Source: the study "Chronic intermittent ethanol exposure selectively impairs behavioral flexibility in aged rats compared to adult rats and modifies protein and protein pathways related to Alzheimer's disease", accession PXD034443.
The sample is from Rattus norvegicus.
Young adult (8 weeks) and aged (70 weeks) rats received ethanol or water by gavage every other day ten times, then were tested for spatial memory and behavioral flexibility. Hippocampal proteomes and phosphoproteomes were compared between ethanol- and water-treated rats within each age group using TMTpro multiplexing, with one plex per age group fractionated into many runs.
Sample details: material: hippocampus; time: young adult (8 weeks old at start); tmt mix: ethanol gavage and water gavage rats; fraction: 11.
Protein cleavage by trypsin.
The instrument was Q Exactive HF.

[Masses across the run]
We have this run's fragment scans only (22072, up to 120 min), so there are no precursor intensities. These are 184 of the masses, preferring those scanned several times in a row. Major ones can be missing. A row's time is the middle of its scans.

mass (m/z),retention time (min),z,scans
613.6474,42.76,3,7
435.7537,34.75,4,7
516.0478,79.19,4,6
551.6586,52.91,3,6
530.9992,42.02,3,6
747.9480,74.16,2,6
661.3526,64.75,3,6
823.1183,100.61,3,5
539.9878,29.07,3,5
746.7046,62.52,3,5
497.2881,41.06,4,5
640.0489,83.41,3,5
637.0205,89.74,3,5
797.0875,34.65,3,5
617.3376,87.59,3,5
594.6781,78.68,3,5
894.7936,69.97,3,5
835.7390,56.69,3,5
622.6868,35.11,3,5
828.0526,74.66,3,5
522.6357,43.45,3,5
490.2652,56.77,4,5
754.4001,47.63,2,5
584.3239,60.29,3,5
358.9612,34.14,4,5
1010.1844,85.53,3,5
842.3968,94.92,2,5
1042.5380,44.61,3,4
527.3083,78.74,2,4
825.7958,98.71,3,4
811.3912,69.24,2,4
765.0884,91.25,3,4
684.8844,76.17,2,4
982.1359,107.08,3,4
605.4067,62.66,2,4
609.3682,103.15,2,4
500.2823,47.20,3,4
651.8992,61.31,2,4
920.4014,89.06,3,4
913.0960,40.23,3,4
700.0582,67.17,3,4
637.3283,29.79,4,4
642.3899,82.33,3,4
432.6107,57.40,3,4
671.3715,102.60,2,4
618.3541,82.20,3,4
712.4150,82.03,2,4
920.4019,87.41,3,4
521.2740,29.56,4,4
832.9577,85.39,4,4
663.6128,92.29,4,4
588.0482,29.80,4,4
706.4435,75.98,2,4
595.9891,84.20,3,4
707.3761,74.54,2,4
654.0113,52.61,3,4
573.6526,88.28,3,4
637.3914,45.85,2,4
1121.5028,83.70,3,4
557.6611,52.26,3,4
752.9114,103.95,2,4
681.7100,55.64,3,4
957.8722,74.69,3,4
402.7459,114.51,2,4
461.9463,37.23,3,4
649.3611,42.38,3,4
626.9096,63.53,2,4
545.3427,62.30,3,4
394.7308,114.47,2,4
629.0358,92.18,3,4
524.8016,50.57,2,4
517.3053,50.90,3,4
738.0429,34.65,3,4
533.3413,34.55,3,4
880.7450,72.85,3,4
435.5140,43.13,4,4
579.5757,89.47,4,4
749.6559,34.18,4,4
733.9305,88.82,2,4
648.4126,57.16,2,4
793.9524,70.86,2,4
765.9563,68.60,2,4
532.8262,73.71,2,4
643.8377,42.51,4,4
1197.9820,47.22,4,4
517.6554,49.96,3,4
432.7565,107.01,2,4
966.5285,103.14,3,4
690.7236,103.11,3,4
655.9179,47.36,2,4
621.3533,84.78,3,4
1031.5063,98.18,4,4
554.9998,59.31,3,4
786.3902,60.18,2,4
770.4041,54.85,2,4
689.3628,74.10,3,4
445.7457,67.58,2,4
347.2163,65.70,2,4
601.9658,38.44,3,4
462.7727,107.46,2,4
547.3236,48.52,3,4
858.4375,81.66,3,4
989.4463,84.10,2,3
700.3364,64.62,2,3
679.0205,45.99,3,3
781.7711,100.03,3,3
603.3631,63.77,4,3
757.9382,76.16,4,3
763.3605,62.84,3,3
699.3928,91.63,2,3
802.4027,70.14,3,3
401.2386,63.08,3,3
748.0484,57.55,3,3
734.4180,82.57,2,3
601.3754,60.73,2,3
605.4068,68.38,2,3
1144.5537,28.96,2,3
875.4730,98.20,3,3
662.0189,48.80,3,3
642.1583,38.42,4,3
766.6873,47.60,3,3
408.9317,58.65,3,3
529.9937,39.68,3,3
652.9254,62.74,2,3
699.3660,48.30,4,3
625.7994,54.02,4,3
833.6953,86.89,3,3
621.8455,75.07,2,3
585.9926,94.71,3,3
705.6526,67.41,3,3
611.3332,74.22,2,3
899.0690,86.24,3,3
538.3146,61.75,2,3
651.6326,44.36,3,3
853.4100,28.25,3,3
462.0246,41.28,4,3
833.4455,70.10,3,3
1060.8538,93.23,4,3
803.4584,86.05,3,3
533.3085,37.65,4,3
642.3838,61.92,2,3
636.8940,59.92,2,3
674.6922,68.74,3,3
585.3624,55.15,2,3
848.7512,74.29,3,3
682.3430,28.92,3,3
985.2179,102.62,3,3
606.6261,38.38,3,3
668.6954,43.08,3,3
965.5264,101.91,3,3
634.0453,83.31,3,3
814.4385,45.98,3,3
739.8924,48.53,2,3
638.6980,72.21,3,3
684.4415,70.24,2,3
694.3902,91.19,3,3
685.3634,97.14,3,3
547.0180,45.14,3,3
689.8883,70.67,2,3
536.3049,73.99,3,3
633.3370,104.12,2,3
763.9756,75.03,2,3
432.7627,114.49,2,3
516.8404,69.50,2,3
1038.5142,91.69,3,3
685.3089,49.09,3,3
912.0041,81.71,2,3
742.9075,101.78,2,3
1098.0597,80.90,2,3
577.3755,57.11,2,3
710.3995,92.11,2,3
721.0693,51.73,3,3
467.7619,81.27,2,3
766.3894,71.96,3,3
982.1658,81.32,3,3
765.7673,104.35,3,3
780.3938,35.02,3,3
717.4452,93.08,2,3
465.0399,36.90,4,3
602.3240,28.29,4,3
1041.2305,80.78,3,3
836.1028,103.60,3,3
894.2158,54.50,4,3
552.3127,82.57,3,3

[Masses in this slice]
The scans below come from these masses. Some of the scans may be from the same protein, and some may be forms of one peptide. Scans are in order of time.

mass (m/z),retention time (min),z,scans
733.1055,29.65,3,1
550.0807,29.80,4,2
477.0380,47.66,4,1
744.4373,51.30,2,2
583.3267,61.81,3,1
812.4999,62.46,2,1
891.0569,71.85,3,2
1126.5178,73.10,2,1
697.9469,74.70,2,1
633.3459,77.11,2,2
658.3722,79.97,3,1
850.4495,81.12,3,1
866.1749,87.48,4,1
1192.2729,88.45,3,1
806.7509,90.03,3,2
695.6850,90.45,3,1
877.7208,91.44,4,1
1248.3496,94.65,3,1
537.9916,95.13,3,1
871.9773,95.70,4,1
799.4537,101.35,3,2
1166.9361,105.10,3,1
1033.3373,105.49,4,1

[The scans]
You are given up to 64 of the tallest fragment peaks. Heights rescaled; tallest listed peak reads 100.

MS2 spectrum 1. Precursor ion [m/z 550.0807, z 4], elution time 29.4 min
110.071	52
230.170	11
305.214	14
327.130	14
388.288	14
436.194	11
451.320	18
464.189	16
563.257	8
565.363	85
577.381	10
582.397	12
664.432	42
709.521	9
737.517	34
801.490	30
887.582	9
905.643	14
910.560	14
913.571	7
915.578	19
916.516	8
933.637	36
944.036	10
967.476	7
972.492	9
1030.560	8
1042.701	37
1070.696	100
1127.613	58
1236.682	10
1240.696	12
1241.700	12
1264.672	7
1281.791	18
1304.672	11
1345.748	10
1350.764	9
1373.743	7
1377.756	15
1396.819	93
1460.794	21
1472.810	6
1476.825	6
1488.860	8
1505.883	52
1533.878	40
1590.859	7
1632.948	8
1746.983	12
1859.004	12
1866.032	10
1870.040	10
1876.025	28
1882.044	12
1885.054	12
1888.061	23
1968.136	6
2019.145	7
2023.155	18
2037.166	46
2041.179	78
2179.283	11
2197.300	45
Identified fragments: 451.320: y1 | 565.363: y2 | 664.432: y3 | 801.490: y4 | 916.516: y5 | 1030.560: y6 | 1127.613: y7 | 1264.672: y8 | 1460.794: y10 | 737.517: b1 | 933.637: b3 | 1070.696: b4 | 1281.791: b6 | 1396.819: b7 | 1533.878: b8 | 1632.948: b9 | 1746.983: b10 | 709.521: a1 | 905.643: a3 | 1042.701: a4 | 1505.883: a8 | 2197.300: p | 327.130: internal PND | 464.189: internal HPND | 563.257: internal PNDHV | 110.071: immonium H | 305.214: whole tag
Putative peptide: [+304.2071]-K[+304.2071]PVHPNDHVNK[+304.2071]
Posterior probability: 0.99
Competing matches: none

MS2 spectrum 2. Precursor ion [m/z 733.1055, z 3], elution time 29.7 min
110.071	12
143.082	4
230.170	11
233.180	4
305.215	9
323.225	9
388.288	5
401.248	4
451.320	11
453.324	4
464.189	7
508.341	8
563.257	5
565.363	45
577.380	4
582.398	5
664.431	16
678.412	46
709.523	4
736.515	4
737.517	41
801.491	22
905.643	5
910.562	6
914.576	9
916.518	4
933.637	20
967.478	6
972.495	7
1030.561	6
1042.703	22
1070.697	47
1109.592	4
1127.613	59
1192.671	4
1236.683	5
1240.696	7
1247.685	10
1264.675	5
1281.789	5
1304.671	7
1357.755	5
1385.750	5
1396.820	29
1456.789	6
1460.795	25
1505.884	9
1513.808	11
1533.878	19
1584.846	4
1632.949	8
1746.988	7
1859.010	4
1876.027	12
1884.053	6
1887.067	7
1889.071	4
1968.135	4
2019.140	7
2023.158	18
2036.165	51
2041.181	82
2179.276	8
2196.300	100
The same neutral mass as scan 1, in a different charge state and at about the same time. The peaks in common include that scan's y2, y3, y4, y5, y6, y7, y8 and y10.
Identified fragments: 451.320: y1 | 565.363: y2 | 664.431: y3 | 801.491: y4 | 401.248: y4(2+) | 916.518: y5 | 1030.561: y6 | 1127.613: y7 | 1264.675: y8 | 1460.795: y10 | 737.517: b1 | 933.637: b3 | 1070.697: b4 | 1281.789: b6 | 1396.820: b7 | 1533.878: b8 | 1632.949: b9 | 1746.988: b10 | 709.523: a1 | 905.643: a3 | 1042.703: a4 | 1505.884: a8 | 464.189: internal HPND | 563.257: internal PNDHV | 110.071: immonium H | 305.215: whole tag
Putative peptide: [+304.2071]-K[+304.2071]PVHPNDHVNK[+304.2071]
Posterior probability: 0.99
Competing matches: none

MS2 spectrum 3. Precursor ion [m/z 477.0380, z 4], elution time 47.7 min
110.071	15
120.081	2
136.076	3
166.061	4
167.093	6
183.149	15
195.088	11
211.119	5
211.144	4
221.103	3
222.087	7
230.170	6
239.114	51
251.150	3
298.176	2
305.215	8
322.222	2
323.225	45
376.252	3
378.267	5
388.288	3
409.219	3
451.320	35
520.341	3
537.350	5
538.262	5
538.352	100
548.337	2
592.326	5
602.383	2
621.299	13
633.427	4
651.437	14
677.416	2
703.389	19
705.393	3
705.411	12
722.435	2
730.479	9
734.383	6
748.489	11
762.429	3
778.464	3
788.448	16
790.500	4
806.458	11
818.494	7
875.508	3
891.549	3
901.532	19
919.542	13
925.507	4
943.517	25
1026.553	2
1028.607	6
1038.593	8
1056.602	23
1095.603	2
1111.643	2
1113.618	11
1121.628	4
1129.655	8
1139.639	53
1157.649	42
Identified fragments: 451.320: y1 | 538.352: y2 | 651.437: y3 | 748.489: y4 | 943.517: b6 | 1056.602: b7 | 1157.649: b8 | 520.341: y2-H2O | 633.427: y3-H2O | 730.479: y4-H2O | 925.507: b6-H2O | 1038.593: b7-H2O | 1139.639: b8-H2O | 378.267: a1 | 1028.607: a7 | 1129.655: a8 | 183.149: internal PL-CO | 211.144: internal PL | 251.150: internal HL | 298.176: internal PLS | 110.071: immonium H | 305.215: whole tag
Putative peptide: [+304.2071]-THLGETLTPLSK[+304.2071]
Posterior probability: 0.99
Competing matches: none

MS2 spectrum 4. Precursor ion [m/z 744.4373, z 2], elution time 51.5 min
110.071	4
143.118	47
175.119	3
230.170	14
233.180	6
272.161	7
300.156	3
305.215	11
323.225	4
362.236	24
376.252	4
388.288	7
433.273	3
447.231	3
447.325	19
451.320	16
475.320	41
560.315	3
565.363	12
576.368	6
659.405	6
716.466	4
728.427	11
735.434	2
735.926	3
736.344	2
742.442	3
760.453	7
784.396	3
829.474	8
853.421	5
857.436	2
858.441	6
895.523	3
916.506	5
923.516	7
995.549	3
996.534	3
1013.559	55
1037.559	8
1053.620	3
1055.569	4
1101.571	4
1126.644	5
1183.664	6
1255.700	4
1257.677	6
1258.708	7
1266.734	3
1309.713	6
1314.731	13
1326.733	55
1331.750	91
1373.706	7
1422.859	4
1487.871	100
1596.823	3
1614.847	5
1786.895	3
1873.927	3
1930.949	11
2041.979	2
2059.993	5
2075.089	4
Identified fragments: 451.320: y1 | 565.363: y2 | 728.427: y3 | 829.474: y4 | 916.506: y5 | 1013.559: y6 | 1126.644: y7 | 362.236: b1 | 475.320: b2 | 659.405: b4 | 760.453: b5 | 923.516: b6 | 1037.559: b7 | 995.549: y6-H2O | 996.534: y6-NH3 | 742.442: b5-H2O | 447.325: a2 | 895.523: a6 | 735.434: p-H2O(2+) | 735.926: p-NH3(2+) | 1487.871: p | 305.215: whole tag
Putative peptide: [+304.2071]-GLPSTYNK[+304.2071]
Posterior probability: 0.99
Competing matches: none

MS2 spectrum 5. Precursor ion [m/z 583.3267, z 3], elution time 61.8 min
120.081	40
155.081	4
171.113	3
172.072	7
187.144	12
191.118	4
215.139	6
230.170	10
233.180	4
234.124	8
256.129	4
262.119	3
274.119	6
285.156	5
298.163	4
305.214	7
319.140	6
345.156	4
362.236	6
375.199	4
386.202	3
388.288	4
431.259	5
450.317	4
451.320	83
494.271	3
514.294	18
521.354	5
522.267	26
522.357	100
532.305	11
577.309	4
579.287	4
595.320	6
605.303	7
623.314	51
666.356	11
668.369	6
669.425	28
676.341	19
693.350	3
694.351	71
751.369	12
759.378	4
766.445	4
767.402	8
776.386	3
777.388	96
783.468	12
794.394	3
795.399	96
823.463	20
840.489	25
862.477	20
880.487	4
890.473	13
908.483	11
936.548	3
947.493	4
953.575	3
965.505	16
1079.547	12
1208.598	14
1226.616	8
Identified fragments: 451.320: y1 | 522.357: y2 | 669.425: y3 | 783.468: y4 | 840.489: y5 | 953.575: y6 | 362.236: b1 | 522.267: b2 | 623.314: b3 | 694.351: b4 | 795.399: b5 | 908.483: b6 | 965.505: b7 | 1079.547: b8 | 1226.616: b9 | 766.445: y4-NH3 | 823.463: y5-NH3 | 936.548: y6-NH3 | 605.303: b3-H2O | 676.341: b4-H2O | 777.388: b5-H2O | 890.473: b6-H2O | 947.493: b7-H2O | 1208.598: b9-H2O | 494.271: a2 | 595.320: a3 | 666.356: a4 | 767.402: a5 | 880.487: a6 | 171.113: internal LG | 172.072: internal GN | 187.144: internal TL-CO | 215.139: internal TL | 234.124: internal NF-CO | 262.119: internal NF | 285.156: internal LGN | 319.140: internal GNF | 386.202: internal TLGN | 120.081: immonium F | 305.214: whole tag
Putative peptide: [+304.2071]-GC[+57.0215]TATLGNFAK[+304.2071]
Posterior probability: 0.99
Competing matches: none

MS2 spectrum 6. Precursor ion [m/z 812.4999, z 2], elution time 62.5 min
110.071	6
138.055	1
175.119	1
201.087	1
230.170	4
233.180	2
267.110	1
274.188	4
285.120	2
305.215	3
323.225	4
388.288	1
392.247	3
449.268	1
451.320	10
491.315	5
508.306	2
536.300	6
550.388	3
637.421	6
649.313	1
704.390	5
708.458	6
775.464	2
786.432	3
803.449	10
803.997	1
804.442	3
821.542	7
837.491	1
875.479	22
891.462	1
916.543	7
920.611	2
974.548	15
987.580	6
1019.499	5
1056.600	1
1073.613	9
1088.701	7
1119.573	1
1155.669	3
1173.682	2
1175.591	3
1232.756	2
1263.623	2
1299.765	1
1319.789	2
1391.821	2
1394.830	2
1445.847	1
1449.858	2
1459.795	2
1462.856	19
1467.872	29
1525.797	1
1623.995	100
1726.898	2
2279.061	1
Identified fragments: 451.320: y1 | 550.388: y2 | 637.421: y3 | 708.458: y4 | 821.542: y5 | 920.611: y6 | 1088.701: y8 | 1232.756: y10 | 392.247: b1 | 449.268: b2 | 536.300: b3 | 704.390: b5 | 916.543: b7 | 987.580: b8 | 1173.682: b10 | 1056.600: b9-H2O | 1155.669: b10-H2O | 508.306: a3 | 1623.995: p | 305.215: whole tag
Putative peptide: [+304.2071]-SGSPAVLASVK[+304.2071]
Posterior probability: 0.99
Competing matches: none

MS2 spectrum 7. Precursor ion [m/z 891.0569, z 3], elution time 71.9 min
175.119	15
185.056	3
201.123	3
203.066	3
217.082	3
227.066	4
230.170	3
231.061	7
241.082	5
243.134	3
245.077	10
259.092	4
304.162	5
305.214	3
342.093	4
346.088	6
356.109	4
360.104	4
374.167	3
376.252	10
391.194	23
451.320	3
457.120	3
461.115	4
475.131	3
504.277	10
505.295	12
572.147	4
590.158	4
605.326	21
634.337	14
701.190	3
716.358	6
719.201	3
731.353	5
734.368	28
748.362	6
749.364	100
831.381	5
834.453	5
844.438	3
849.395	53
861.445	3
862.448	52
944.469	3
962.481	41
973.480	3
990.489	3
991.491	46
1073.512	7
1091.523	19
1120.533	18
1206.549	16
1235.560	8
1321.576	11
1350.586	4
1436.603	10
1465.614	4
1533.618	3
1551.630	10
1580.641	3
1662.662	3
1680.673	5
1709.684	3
Identified fragments: 175.119: y1 | 304.162: y2 | 391.194: y3 | 504.277: y4 | 605.326: y5 | 734.368: y6 | 849.395: y7 | 962.481: y8 | 1091.523: y9 | 1206.549: y10 | 1321.576: y11 | 1436.603: y12 | 1551.630: y13 | 1680.673: y14 | 376.252: b1 | 505.295: b2 | 634.337: b3 | 749.364: b4 | 862.448: b5 | 991.491: b6 | 1120.533: b7 | 1235.560: b8 | 1350.586: b9 | 1465.614: b10 | 1580.641: b11 | 1709.684: b12 | 374.167: y3-NH3 | 716.358: y6-H2O | 831.381: y7-H2O | 944.469: y8-H2O | 1073.512: y9-H2O | 1533.618: y13-H2O | 1662.662: y14-H2O | 731.353: b4-H2O | 844.438: b5-H2O | 973.480: b6-H2O | 834.453: a5 | 201.123: internal LS | 203.066: internal DD-CO | 217.082: internal SE | 227.066: internal ED-H2O | 231.061: internal DD | 241.082: internal EE-H2O | 243.134: internal LE | 245.077: internal ED | 259.092: internal EE | 342.093: internal EDD-H2O | 346.088: internal DDD | 360.104: internal EDD | 461.115: internal DDDD | 475.131: internal EDDD | 305.214: whole tag
Putative peptide: [+304.2071]-AEEDLEEDDDDELDETLSER
Posterior probability: 0.99
Competing matches: none

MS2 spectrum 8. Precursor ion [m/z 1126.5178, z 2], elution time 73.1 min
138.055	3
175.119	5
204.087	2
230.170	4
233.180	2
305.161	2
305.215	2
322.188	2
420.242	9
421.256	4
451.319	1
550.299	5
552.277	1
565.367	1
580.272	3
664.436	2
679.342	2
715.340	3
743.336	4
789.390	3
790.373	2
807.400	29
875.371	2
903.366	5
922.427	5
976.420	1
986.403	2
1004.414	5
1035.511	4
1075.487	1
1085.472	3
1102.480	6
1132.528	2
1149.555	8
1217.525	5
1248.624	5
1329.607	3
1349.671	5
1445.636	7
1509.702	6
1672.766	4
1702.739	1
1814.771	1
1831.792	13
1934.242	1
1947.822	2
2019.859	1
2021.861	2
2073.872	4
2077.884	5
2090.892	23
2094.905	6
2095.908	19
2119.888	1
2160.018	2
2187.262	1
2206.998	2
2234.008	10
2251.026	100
Identified fragments: 175.119: y1 | 322.188: y2 | 421.256: y3 | 550.299: y4 | 679.342: y5 | 807.400: y6 | 922.427: y7 | 1035.511: y8 | 1149.555: y9 | 1248.624: y10 | 1349.671: y11 | 1509.702: y12 | 1672.766: y13 | 420.242: b1 | 580.272: b2 | 743.336: b3 | 903.366: b4 | 1004.414: b5 | 1217.525: b7 | 1445.636: b9 | 1702.739: b11 | 1831.792: b12 | 305.161: y2-NH3 | 789.390: y6-H2O | 790.373: y6-NH3 | 1132.528: y9-NH3 | 986.403: b5-H2O | 1085.472: b6-H2O | 552.277: a2 | 715.340: a3 | 875.371: a4 | 976.420: a5 | 305.215: whole tag
Putative peptide: [+304.2071]-DC[+57.0215]YC[+57.0215]TVNLDQEEVFR
Posterior probability: 0.99
Competing matches: none

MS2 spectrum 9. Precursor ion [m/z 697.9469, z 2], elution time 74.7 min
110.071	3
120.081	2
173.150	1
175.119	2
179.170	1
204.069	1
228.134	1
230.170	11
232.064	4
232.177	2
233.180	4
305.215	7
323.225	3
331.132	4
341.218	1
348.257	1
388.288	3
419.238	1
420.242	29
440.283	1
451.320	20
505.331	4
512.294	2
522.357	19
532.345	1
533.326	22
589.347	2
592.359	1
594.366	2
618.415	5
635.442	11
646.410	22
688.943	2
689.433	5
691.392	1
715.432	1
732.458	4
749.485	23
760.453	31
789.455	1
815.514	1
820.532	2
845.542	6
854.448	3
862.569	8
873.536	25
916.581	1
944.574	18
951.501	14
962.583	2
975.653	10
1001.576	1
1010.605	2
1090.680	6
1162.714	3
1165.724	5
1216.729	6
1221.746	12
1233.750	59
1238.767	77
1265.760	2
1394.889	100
Identified fragments: 451.320: y1 | 522.357: y2 | 635.442: y3 | 749.485: y4 | 862.569: y5 | 975.653: y6 | 420.242: b1 | 533.326: b2 | 646.410: b3 | 760.453: b4 | 873.536: b5 | 944.574: b6 | 732.458: y4-NH3 | 845.542: y5-NH3 | 505.331: a2 | 618.415: a3 | 916.581: a6 | 688.943: p-H2O(2+) | 689.433: p-NH3(2+) | 1394.889: p | 228.134: internal IN | 341.218: internal LIN | 305.215: whole tag
Putative peptide: [+304.2071]-DLINLAK[+304.2071]
Posterior probability: 0.99
Competing matches: none

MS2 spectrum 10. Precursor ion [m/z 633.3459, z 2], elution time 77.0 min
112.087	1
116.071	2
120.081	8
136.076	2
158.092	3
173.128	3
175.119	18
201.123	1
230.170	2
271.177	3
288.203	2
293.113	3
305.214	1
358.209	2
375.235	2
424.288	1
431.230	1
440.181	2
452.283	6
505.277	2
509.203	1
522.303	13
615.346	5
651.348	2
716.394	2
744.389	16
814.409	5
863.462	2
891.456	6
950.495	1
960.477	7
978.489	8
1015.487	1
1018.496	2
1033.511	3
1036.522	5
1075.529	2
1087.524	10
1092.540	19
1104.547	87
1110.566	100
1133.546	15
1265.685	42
Identified fragments: 175.119: y1 | 288.203: y2 | 375.235: y3 | 522.303: y4 | 651.348: y5 | 814.409: y6 | 452.283: b1 | 615.346: b2 | 744.389: b3 | 891.456: b4 | 978.489: b5 | 158.092: y1-NH3 | 271.177: y2-NH3 | 358.209: y3-NH3 | 505.277: y4-NH3 | 960.477: b5-H2O | 424.288: a1 | 716.394: a3 | 863.462: a4 | 950.495: a5 | 1265.685: p | 440.181: internal YEF | 112.087: immonium R-NH3 | 120.081: immonium F | 136.076: immonium Y | 305.214: whole tag
Putative peptide: [+304.2071]-FYEFSIR
Posterior probability: 0.99
Competing matches: none

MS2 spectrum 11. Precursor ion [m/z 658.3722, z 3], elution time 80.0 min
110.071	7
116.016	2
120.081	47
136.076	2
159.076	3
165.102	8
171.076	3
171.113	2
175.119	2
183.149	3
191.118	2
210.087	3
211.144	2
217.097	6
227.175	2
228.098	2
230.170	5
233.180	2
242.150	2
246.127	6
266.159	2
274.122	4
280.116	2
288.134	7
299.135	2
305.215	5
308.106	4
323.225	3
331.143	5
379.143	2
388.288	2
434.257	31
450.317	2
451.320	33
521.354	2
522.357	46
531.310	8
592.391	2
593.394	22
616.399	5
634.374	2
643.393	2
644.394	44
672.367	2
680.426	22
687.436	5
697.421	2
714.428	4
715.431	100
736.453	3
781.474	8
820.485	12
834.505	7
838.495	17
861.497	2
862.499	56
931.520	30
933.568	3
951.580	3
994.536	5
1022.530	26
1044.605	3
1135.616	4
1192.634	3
Identified fragments: 451.320: y1 | 522.357: y2 | 593.394: y3 | 680.426: y4 | 781.474: y5 | 838.495: y6 | 951.580: y7 | 434.257: b1 | 531.310: b2 | 644.394: b3 | 715.431: b4 | 862.499: b5 | 1022.530: b6 | 1135.616: b7 | 1192.634: b8 | 820.485: y6-H2O | 933.568: y7-H2O | 697.421: b4-H2O | 616.399: a3 | 687.436: a4 | 834.505: a5 | 994.536: a6 | 159.076: internal GT | 171.113: internal LG | 183.149: internal PL-CO | 211.144: internal PL | 246.127: internal C[+57.0215]L-CO | 274.122: internal C[+57.0215]L | 308.106: internal FC[+57.0215] | 331.143: internal C[+57.0215]LG | 379.143: internal AFC[+57.0215] | 120.081: immonium F | 305.215: whole tag
Putative peptide: [+304.2071]-EPLAFC[+57.0215]LGTSAAK[+304.2071]
Posterior probability: 0.99
Competing matches: none

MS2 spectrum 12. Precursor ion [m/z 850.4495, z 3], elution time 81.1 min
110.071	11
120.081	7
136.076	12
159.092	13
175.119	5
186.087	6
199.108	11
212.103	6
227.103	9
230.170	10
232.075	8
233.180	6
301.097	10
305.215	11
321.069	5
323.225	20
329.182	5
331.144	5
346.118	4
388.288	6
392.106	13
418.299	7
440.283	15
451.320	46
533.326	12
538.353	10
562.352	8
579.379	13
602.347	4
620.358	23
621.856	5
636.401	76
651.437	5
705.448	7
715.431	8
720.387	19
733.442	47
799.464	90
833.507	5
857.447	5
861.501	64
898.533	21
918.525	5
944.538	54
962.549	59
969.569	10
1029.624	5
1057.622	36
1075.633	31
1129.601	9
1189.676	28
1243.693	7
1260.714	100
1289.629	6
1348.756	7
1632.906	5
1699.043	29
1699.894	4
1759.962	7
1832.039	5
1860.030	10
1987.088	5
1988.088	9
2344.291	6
Identified fragments: 451.320: y1 | 579.379: y2 | 636.401: y3 | 799.464: y4 | 898.533: y5 | 969.569: y6 | 1129.601: y7 | 1289.629: y8 | 418.299: b1 | 533.326: b2 | 620.358: b3 | 733.442: b4 | 861.501: b5 | 962.549: b6 | 1075.633: b7 | 1189.676: b8 | 1260.714: b9 | 562.352: y2-NH3 | 602.347: b3-H2O | 715.431: b4-H2O | 944.538: b6-H2O | 1057.622: b7-H2O | 1243.693: b9-NH3 | 705.448: a4 | 833.507: a5 | 186.087: internal NA | 232.075: internal AC[+57.0215] | 321.069: internal C[+57.0215]C[+57.0215] | 329.182: internal SLQ | 331.144: internal C[+57.0215]AV | 346.118: internal NAC[+57.0215] | 392.106: internal AC[+57.0215]C[+57.0215] | 136.076: immonium Y | 305.215: whole tag
Putative peptide: [+304.2071]-LDSLQTLNAC[+57.0215]C[+57.0215]AVYGQK[+304.2071]
Posterior probability: 0.99
Competing matches: none

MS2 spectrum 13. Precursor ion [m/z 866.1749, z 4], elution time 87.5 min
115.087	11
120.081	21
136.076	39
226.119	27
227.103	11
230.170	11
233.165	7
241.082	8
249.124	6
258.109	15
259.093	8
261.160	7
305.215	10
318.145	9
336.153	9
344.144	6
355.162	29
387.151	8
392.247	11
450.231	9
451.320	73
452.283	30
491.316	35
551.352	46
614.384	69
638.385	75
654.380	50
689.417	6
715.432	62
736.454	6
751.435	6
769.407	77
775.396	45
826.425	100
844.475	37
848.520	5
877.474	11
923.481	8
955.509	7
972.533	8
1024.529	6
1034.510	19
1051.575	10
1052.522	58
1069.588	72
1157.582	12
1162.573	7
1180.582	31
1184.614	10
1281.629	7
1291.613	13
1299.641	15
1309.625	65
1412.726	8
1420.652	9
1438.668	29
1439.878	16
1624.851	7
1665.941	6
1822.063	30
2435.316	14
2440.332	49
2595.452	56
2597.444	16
Identified fragments: 451.320: y1 | 614.384: y2 | 715.432: y3 | 844.475: y4 | 972.533: y5 | 1069.588: y6 | 1184.614: y7 | 1299.641: y8 | 1412.726: y9 | 392.247: b1 | 491.316: b2 | 654.380: b3 | 769.407: b4 | 826.425: b5 | 923.481: b6 | 1052.522: b7 | 1180.582: b8 | 1309.625: b9 | 1438.668: b10 | 955.509: y5-NH3 | 1051.575: y6-H2O | 1281.629: y8-H2O | 1034.510: b7-H2O | 1162.573: b8-H2O | 1291.613: b9-H2O | 1420.652: b10-H2O | 1024.529: a7 | 226.119: internal PQ | 227.103: internal PE | 233.165: internal FI-CO | 241.082: internal EE-H2O | 249.124: internal TF | 258.109: internal EQ | 259.093: internal EE | 261.160: internal FI | 344.144: internal IDD | 355.162: internal PEQ | 387.151: internal EQE | 120.081: immonium F | 136.076: immonium Y | 305.215: whole tag
Putative peptide: [+304.2071]-SVYDGPEQEEYSTFIIDDPQETYK[+304.2071]
Posterior probability: 0.99
Competing matches: none

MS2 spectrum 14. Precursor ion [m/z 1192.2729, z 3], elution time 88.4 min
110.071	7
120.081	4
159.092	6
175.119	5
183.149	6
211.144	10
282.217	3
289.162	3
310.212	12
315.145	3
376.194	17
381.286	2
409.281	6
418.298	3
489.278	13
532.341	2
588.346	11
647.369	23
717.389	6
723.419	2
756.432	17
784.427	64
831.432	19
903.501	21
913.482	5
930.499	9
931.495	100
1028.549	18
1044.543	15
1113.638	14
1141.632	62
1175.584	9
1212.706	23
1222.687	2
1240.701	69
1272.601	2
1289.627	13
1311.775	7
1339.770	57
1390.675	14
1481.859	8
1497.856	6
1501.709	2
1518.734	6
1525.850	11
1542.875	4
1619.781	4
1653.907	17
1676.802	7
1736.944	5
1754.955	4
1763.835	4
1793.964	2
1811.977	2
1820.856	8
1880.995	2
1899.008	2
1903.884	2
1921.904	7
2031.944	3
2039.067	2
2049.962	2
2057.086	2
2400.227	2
Identified fragments: 175.119: y1 | 289.162: y2 | 376.194: y3 | 489.278: y4 | 588.346: y5 | 717.389: y6 | 831.432: y7 | 930.499: y8 | 1044.543: y9 | 1175.584: y10 | 1289.627: y11 | 1390.675: y12 | 1518.734: y13 | 1619.781: y14 | 1676.802: y15 | 1763.835: y16 | 1820.856: y17 | 1921.904: y18 | 2049.962: y19 | 418.298: b1 | 532.341: b2 | 647.369: b3 | 784.427: b4 | 931.495: b5 | 1028.549: b6 | 1141.632: b7 | 1240.701: b8 | 1339.770: b9 | 1525.850: b10 | 1653.907: b11 | 1754.955: b12 | 1811.977: b13 | 1899.008: b14 | 2057.086: b16 | 2400.227: b19 | 1272.601: y11-NH3 | 1501.709: y13-NH3 | 1903.884: y18-H2O | 2031.944: y19-H2O | 913.482: b5-H2O | 1222.687: b8-H2O | 1736.944: b12-H2O | 1793.964: b13-H2O | 1880.995: b14-H2O | 2039.067: b16-H2O | 756.432: a4 | 903.501: a5 | 1113.638: a7 | 1212.706: a8 | 1311.775: a9 | 1497.856: a10 | 183.149: internal PL-CO | 211.144: internal PL | 310.212: internal PLV | 315.145: internal WQ | 409.281: internal PLVV | 723.419: internal PLVVWQ | 110.071: immonium H | 120.081: immonium F | 159.092: immonium W
Putative peptide: [+304.2071]-LNDHFPLVVWQTGSGTQTNMNVNEVISNR
Posterior probability: 0.99
Competing matches: none

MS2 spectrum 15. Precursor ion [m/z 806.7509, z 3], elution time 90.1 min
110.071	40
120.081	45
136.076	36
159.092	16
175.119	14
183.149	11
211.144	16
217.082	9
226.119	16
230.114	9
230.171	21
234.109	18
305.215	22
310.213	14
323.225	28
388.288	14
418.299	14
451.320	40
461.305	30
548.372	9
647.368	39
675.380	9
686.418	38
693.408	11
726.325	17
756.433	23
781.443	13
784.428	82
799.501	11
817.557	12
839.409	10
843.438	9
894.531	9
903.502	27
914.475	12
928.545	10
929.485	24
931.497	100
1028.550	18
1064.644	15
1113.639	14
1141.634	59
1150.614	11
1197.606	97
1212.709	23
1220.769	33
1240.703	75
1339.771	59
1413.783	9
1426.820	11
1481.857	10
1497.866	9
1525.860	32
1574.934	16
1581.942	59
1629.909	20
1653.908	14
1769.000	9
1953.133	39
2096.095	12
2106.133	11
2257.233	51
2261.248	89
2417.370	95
Compared with scan 14, this peptide measures about 1156.57 Da lighter. The peaks in common include scan 14's b4, b5, b6, b7, b8, b9, b10 and b11. Moved by the same mass: that scan's y12 to 234.109 (y2 here).
Identified fragments: 234.109: y2 | 418.299: b1 | 647.368: b3 | 784.428: b4 | 931.497: b5 | 1028.550: b6 | 1141.634: b7 | 1240.703: b8 | 1339.771: b9 | 1525.860: b10 | 1653.908: b11 | 217.082: y2-NH3 | 914.475: b5-NH3 | 756.433: a4 | 903.502: a5 | 1113.639: a7 | 1212.709: a8 | 1497.866: a10 | 310.213: internal PLV | 110.071: immonium H | 120.081: immonium F | 159.092: immonium W | 305.215: whole tag
Putative peptide: [+304.2071]-LNDHFPLVVWQTGSGTQTN
Posterior probability: 0.99
Competing matches: none

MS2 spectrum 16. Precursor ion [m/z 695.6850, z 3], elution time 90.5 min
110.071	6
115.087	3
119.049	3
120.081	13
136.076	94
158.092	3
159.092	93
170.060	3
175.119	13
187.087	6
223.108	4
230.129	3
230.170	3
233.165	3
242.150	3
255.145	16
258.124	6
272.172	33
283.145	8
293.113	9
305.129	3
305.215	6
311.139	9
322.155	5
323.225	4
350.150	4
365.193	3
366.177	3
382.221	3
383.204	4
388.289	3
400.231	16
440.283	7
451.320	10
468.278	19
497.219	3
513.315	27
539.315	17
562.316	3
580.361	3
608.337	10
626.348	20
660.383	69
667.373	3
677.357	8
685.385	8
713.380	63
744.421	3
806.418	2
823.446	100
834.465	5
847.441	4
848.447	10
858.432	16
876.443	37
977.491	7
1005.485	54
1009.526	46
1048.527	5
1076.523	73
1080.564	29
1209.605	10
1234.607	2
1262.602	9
Identified fragments: 175.119: y1 | 272.172: y2 | 400.231: y3 | 513.315: y4 | 660.383: y5 | 823.446: y6 | 1009.526: y7 | 1080.564: y8 | 1209.605: y9 | 468.278: b1 | 539.315: b2 | 626.348: b3 | 713.380: b4 | 876.443: b5 | 1005.485: b6 | 1076.523: b7 | 1262.602: b8 | 158.092: y1-NH3 | 255.145: y2-NH3 | 382.221: y3-H2O | 383.204: y3-NH3 | 806.418: y6-NH3 | 608.337: b3-H2O | 858.432: b5-H2O | 440.283: a1 | 685.385: a4 | 848.447: a5 | 977.491: a6 | 1048.527: a7 | 1234.607: a8 | 230.129: internal AW-CO | 242.150: internal LQ | 258.124: internal AW | 283.145: internal YF-CO | 293.113: internal YE | 311.139: internal YF | 322.155: internal WY-CO | 350.150: internal WY | 497.219: internal WYF | 120.081: immonium F | 136.076: immonium Y | 159.092: immonium W | 305.215: whole tag
Putative peptide: [+304.2071]-YASSYEAWYFLQPR
Posterior probability: 0.99
Competing matches: none

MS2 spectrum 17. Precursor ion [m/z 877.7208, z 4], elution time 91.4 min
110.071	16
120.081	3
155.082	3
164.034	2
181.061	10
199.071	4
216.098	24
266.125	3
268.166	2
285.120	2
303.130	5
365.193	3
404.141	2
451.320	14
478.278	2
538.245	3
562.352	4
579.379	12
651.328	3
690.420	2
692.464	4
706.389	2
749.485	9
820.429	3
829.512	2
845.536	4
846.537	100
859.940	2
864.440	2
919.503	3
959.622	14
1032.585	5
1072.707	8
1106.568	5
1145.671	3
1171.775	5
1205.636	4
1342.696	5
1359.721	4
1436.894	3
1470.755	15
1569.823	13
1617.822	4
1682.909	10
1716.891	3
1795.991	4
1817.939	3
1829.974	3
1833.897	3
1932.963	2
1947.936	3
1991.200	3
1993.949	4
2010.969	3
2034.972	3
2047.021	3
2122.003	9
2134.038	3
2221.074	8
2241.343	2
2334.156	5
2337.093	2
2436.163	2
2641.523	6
Identified fragments: 451.320: y1 | 579.379: y2 | 692.464: y3 | 749.485: y4 | 846.537: y5 | 959.622: y6 | 1072.707: y7 | 1171.775: y8 | 1436.894: y10 | 1991.200: y16 | 2241.343: y18 | 2641.523: y22 | 216.098: b2 | 303.130: b3 | 2337.093: b22 | 2436.163: b23 | 562.352: y2-NH3 | 829.512: y5-NH3 | 199.071: b2-NH3 | 285.120: b3-H2O | 155.082: internal PG | 266.125: internal HQ | 268.166: internal LPG | 365.193: internal VHQ | 404.141: internal SSND | 478.278: internal HQVL | 538.245: internal PTAMH | 651.328: internal PTAMHI | 110.071: immonium H | 120.081: immonium F
Putative peptide: SQSSNDTFPTAMHIAAALEVHQVLLPGLQK[+304.2071]
Posterior probability: 0.90
Competing matches: none

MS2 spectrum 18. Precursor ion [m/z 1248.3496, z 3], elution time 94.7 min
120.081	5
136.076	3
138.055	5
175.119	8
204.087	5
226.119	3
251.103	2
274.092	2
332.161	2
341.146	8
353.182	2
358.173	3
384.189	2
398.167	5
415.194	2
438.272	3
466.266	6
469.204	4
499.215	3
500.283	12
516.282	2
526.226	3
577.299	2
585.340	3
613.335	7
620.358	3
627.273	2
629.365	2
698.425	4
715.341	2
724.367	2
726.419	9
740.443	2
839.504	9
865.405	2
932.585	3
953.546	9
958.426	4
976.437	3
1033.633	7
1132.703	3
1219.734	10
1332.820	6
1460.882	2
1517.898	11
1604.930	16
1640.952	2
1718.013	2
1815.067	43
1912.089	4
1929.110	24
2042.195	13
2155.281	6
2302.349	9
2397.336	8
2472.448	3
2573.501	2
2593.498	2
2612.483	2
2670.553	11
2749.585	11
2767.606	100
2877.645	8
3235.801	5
Identified fragments: 175.119: y1 | 500.283: y4 | 932.585: y5 | 1033.633: y6 | 1132.703: y7 | 1219.734: y8 | 1332.820: y9 | 1460.882: y10 | 1517.898: y11 | 1604.930: y12 | 1718.013: y13 | 1815.067: y14 | 1929.110: y15 | 2042.195: y16 | 2155.281: y17 | 2302.349: y18 | 2472.448: y20 | 2573.501: y21 | 2670.553: y22 | 2767.606: y23 | 3235.801: y28 | 251.103: b2 | 976.437: b10 | 1912.089: y15-NH3 | 2749.585: y23-H2O | 2877.645: y24-H2O | 332.161: b3-H2O | 715.341: b8-H2O | 958.426: b10-H2O | 226.119: internal QP | 341.146: internal DQP | 353.182: internal PPTG | 438.272: internal IINP | 466.266: internal PPTGI | 469.204: internal PGADQ | 516.282: internal PTGIF | 613.335: internal PPTGIF | 629.365: internal PTGIFI | 120.081: immonium F | 136.076: immonium Y
Putative peptide: YSVTGPGADQPPTGIFIINPISGQLSVTK[+304.2071]PLDR
Posterior probability: 0.99
Competing matches: none

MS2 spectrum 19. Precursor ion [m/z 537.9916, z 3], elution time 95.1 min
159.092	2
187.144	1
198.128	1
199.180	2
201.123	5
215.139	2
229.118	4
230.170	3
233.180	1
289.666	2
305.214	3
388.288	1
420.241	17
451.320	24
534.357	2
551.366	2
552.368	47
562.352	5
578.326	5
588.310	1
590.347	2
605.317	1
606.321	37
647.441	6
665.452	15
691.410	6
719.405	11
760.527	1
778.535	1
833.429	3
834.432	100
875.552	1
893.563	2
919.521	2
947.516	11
Identified fragments: 451.320: y1 | 552.368: y2 | 665.452: y3 | 778.535: y4 | 893.563: y5 | 420.241: b1 | 606.321: b2 | 719.405: b3 | 834.432: b4 | 947.516: b5 | 534.357: y2-H2O | 647.441: y3-H2O | 760.527: y4-H2O | 875.552: y5-H2O | 588.310: b2-H2O | 578.326: a2 | 691.410: a3 | 919.521: a5 | 187.144: internal LT-CO | 201.123: internal ID-CO | 215.139: internal LT | 229.118: internal ID | 159.092: immonium W | 305.214: whole tag
Putative peptide: [+304.2071]-DWIDILTK[+304.2071]
Posterior probability: 0.99
Competing matches: none

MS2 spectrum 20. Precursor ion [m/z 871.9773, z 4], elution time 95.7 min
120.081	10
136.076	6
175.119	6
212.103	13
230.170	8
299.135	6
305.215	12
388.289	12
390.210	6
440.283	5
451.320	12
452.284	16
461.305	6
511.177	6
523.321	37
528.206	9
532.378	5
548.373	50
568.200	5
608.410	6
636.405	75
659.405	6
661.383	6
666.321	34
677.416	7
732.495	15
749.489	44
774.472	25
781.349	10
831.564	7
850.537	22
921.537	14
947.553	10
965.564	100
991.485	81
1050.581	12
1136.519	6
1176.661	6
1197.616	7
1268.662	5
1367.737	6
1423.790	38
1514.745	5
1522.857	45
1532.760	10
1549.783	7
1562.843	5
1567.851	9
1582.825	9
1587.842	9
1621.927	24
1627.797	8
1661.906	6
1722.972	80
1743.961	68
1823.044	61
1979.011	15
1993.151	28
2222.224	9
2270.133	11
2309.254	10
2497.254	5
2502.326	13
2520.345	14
Identified fragments: 175.119: y1 | 390.210: y3 | 666.321: y5 | 781.349: y6 | 991.485: y8 | 1423.790: y9 | 1522.857: y10 | 1621.927: y11 | 1722.972: y12 | 2309.254: y18 | 2520.345: y20 | 452.284: b1 | 523.321: b2 | 636.405: b3 | 749.489: b4 | 850.537: b5 | 965.564: b6 | 1176.661: b8 | 2502.326: y20-H2O | 947.553: b6-H2O | 1532.760: b12-H2O | 608.410: a3 | 212.103: internal PN | 299.135: internal PNS | 532.378: internal VK[+304.2071] | 732.495: internal TVVK[+304.2071] | 120.081: immonium F | 305.215: whole tag
Putative peptide: [+304.2071]-FAILTDPNSN[+0.9840]DGLVTVVK[+304.2071]PIDFETNR
Posterior probability: 0.40
Competing matches: [+304.2071]-FAILTDPNSNDGLVTVVK[+304.2071]PIDFETNR at M+1 (0.20); [+304.2071]-FAILTDPN[+0.9840]SNDGLVTVVK[+304.2071]PIDFETNR (0.05)

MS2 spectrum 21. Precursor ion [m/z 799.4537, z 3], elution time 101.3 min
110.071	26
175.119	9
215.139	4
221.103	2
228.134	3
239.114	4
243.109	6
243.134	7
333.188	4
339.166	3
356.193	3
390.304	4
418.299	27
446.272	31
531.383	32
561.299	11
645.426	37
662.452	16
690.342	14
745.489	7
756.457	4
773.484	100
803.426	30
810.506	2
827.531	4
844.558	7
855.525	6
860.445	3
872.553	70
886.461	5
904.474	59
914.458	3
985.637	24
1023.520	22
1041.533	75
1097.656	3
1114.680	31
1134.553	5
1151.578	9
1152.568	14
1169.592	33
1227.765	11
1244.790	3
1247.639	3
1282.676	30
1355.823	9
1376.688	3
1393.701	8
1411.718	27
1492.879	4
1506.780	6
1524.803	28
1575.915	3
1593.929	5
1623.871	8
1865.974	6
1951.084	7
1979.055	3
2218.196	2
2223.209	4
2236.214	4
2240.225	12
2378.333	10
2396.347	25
Identified fragments: 175.119: y1 | 333.188: y3 | 446.272: y4 | 561.299: y5 | 690.342: y6 | 803.426: y7 | 904.474: y8 | 1041.533: y9 | 1169.592: y10 | 1282.676: y11 | 1411.718: y12 | 1524.803: y13 | 1623.871: y14 | 1865.974: y16 | 1979.055: y17 | 418.299: b1 | 531.383: b2 | 645.426: b3 | 773.484: b4 | 872.553: b5 | 985.637: b6 | 1114.680: b7 | 1227.765: b8 | 1355.823: b9 | 1492.879: b10 | 1593.929: b11 | 1951.084: b14 | 886.461: y8-H2O | 1023.520: y9-H2O | 1151.578: y10-H2O | 1152.568: y10-NH3 | 1393.701: y12-H2O | 1506.780: y13-H2O | 756.457: b4-NH3 | 855.525: b5-NH3 | 1097.656: b7-NH3 | 1575.915: b11-H2O | 390.304: a1 | 745.489: a4 | 844.558: a5 | 2396.347: p | 215.139: internal TL | 221.103: internal HT-H2O | 228.134: internal IN | 239.114: internal HT | 243.109: internal NQ | 243.134: internal LE | 356.193: internal INQ | 110.071: immonium H
Putative peptide: [+304.2071]-LINQVLELQHTLEDLSAR
Posterior probability: 0.99
Competing matches: none

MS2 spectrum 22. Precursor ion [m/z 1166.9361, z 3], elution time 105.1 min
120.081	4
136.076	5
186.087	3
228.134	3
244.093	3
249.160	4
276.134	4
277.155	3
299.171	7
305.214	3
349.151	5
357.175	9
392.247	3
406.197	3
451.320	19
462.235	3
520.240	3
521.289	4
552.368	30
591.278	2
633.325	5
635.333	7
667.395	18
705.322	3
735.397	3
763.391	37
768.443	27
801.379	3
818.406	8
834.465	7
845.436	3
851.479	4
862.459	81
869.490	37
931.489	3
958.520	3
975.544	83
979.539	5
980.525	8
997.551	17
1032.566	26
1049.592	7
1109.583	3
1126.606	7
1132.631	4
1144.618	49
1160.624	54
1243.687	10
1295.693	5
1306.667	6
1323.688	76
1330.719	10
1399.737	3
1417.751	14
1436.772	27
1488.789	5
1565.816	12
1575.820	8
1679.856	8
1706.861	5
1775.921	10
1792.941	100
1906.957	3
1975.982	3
Identified fragments: 451.320: y1 | 552.368: y2 | 667.395: y3 | 768.443: y4 | 869.490: y5 | 997.551: y6 | 1144.618: y7 | 1243.687: y8 | 1330.719: y9 | 1417.751: y10 | 1488.789: y11 | 1575.820: y12 | 1706.861: y13 | 392.247: b1 | 521.289: b2 | 635.333: b3 | 763.391: b4 | 862.459: b5 | 975.544: b6 | 1032.566: b7 | 1160.624: b8 | 1323.688: b9 | 1436.772: b10 | 1565.816: b11 | 1679.856: b12 | 1792.941: b13 | 851.479: y5-H2O | 979.539: y6-H2O | 980.525: y6-NH3 | 1126.606: y7-H2O | 1399.737: y10-H2O | 845.436: b5-NH3 | 958.520: b6-NH3 | 1306.667: b9-NH3 | 1775.921: b13-NH3 | 1906.957: b14-NH3 | 735.397: a4 | 834.465: a5 | 1132.631: a8 | 1295.693: a9 | 186.087: internal GQ | 228.134: internal QV | 244.093: internal EN | 249.160: internal YI-CO | 276.134: internal FQ | 277.155: internal YI | 299.171: internal LGQ | 349.151: internal GQY | 357.175: internal IEN | 406.197: internal YIE | 462.235: internal LGQY | 520.240: internal YIEN | 120.081: immonium F | 136.076: immonium Y | 305.214: whole tag
Putative peptide: [+304.2071]-SENQVLGQYIENLMSASSVFQTTDTK[+304.2071]
Posterior probability: 0.99
Competing matches: none

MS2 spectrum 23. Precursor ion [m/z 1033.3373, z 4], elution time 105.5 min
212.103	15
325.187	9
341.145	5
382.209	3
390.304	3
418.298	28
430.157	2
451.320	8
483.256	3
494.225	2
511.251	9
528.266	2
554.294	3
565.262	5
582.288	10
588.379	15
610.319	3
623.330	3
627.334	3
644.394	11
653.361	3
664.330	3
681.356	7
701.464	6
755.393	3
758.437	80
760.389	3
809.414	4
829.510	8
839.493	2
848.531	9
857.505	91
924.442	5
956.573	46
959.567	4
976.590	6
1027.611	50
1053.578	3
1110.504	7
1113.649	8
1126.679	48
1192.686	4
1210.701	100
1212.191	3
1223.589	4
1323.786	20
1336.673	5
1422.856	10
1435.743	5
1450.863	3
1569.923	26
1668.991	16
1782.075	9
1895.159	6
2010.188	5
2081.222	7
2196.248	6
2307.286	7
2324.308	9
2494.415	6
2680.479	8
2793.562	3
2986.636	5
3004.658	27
Identified fragments: 451.320: y1 | 588.379: y2 | 701.464: y3 | 848.531: y4 | 976.590: y5 | 1113.649: y6 | 1210.701: y7 | 1323.786: y8 | 1422.856: y9 | 1569.923: y10 | 1668.991: y11 | 1782.075: y12 | 1895.159: y13 | 2010.188: y14 | 2081.222: y15 | 2196.248: y16 | 2324.308: y17 | 1212.191: y18(2+) | 2494.415: y19 | 2680.479: y21 | 2793.562: y22 | 3004.658: y24 | 418.298: b1 | 644.394: b3 | 758.437: b4 | 857.505: b5 | 956.573: b6 | 1027.611: b7 | 1126.679: b8 | 1450.863: b11 | 959.567: y5-NH3 | 2307.286: y17-NH3 | 2986.636: y24-H2O | 839.493: b5-H2O | 390.304: a1 | 829.510: a5 | 212.103: internal PN | 325.187: internal PNL | 341.145: internal PEN | 382.209: internal AVPN | 430.157: internal QDAD | 511.251: internal PNLGE | 582.288: internal PNLGEA | 610.319: internal PENVVA | 623.330: internal PHQFI | 760.389: internal PHQFIH
Putative peptide: [+304.2071]-LPENVVAVPNLGEAVQDADLLVFVIPHQFIHK[+304.2071]
Posterior probability: 0.99
Competing matches: none

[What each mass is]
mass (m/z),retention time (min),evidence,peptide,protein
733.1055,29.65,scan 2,[+304.2071]-K[+304.2071]PVHPNDHVNK[+304.2071],Fh
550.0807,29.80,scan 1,[+304.2071]-K[+304.2071]PVHPNDHVNK[+304.2071],Fh
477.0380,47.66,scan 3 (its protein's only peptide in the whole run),[+304.2071]-THLGETLTPLSK[+304.2071],Vgf (rests on one peptide)
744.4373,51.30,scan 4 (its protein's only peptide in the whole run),[+304.2071]-GLPSTYNK[+304.2071],Asl (rests on one peptide)
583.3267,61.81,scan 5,[+304.2071]-GC[+57.0215]TATLGNFAK[+304.2071],Rps2
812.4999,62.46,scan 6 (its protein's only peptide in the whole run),[+304.2071]-SGSPAVLASVK[+304.2071],Nup210 (rests on one peptide)
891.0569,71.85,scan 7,[+304.2071]-AEEDLEEDDDDELDETLSER,Tomm22
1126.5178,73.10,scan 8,[+304.2071]-DC[+57.0215]YC[+57.0215]TVNLDQEEVFR,Rasa3
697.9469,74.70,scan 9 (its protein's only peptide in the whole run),[+304.2071]-DLINLAK[+304.2071],Fbl (rests on one peptide)
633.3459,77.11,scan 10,[+304.2071]-FYEFSIR,Cyria
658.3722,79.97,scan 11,[+304.2071]-EPLAFC[+57.0215]LGTSAAK[+304.2071],Slc27a1
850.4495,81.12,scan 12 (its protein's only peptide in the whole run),[+304.2071]-LDSLQTLNAC[+57.0215]C[+57.0215]AVYGQK[+304.2071],Mms19 (rests on one peptide)
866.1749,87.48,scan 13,[+304.2071]-SVYDGPEQEEYSTFIIDDPQETYK[+304.2071],a variant or close relative of Rasa3
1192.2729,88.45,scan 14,[+304.2071]-LNDHFPLVVWQTGSGTQTNMNVNEVISNR,Fh
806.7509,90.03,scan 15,[+304.2071]-LNDHFPLVVWQTGSGTQTN,Fh
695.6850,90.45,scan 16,[+304.2071]-YASSYEAWYFLQPR,Rasa3
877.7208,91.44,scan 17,SQSSNDTFPTAMHIAAALEVHQVLLPGLQK[+304.2071],Fh
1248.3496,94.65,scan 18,YSVTGPGADQPPTGIFIINPISGQLSVTK[+304.2071]PLDR,Cdh2
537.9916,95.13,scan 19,[+304.2071]-DWIDILTK[+304.2071],Rasa3
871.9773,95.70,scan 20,[+304.2071]-FAILTDPNSN[+0.9840]DGLVTVVK[+304.2071]PIDFETNR (only a guess),"Cdh2, if the peptide is right"
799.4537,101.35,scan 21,[+304.2071]-LINQVLELQHTLEDLSAR,Scoc
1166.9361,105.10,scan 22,[+304.2071]-SENQVLGQYIENLMSASSVFQTTDTK[+304.2071],Scoc
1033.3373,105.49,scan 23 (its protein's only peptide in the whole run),[+304.2071]-LPENVVAVPNLGEAVQDADLLVFVIPHQFIHK[+304.2071],Gpd1l (rests on one peptide)

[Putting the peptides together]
- Scans 1, 2, 14, 15 and 17: 4 peptides of Fumarate hydratase, mitochondrial (Fh, P14408). These scans cover residues 129-157 and 170-210 of its 507 residues.
- Scans 8, 13, 16 and 19: 4 peptides of Ras GTPase-activating protein 3 (Rasa3, Q9QYJ2) or of its close relatives.
- Scans 21 and 22: 2 peptides of Short coiled-coil protein (Scoc, Q5RJZ6). These scans cover residues 63-80 and 93-118 of its 122 residues.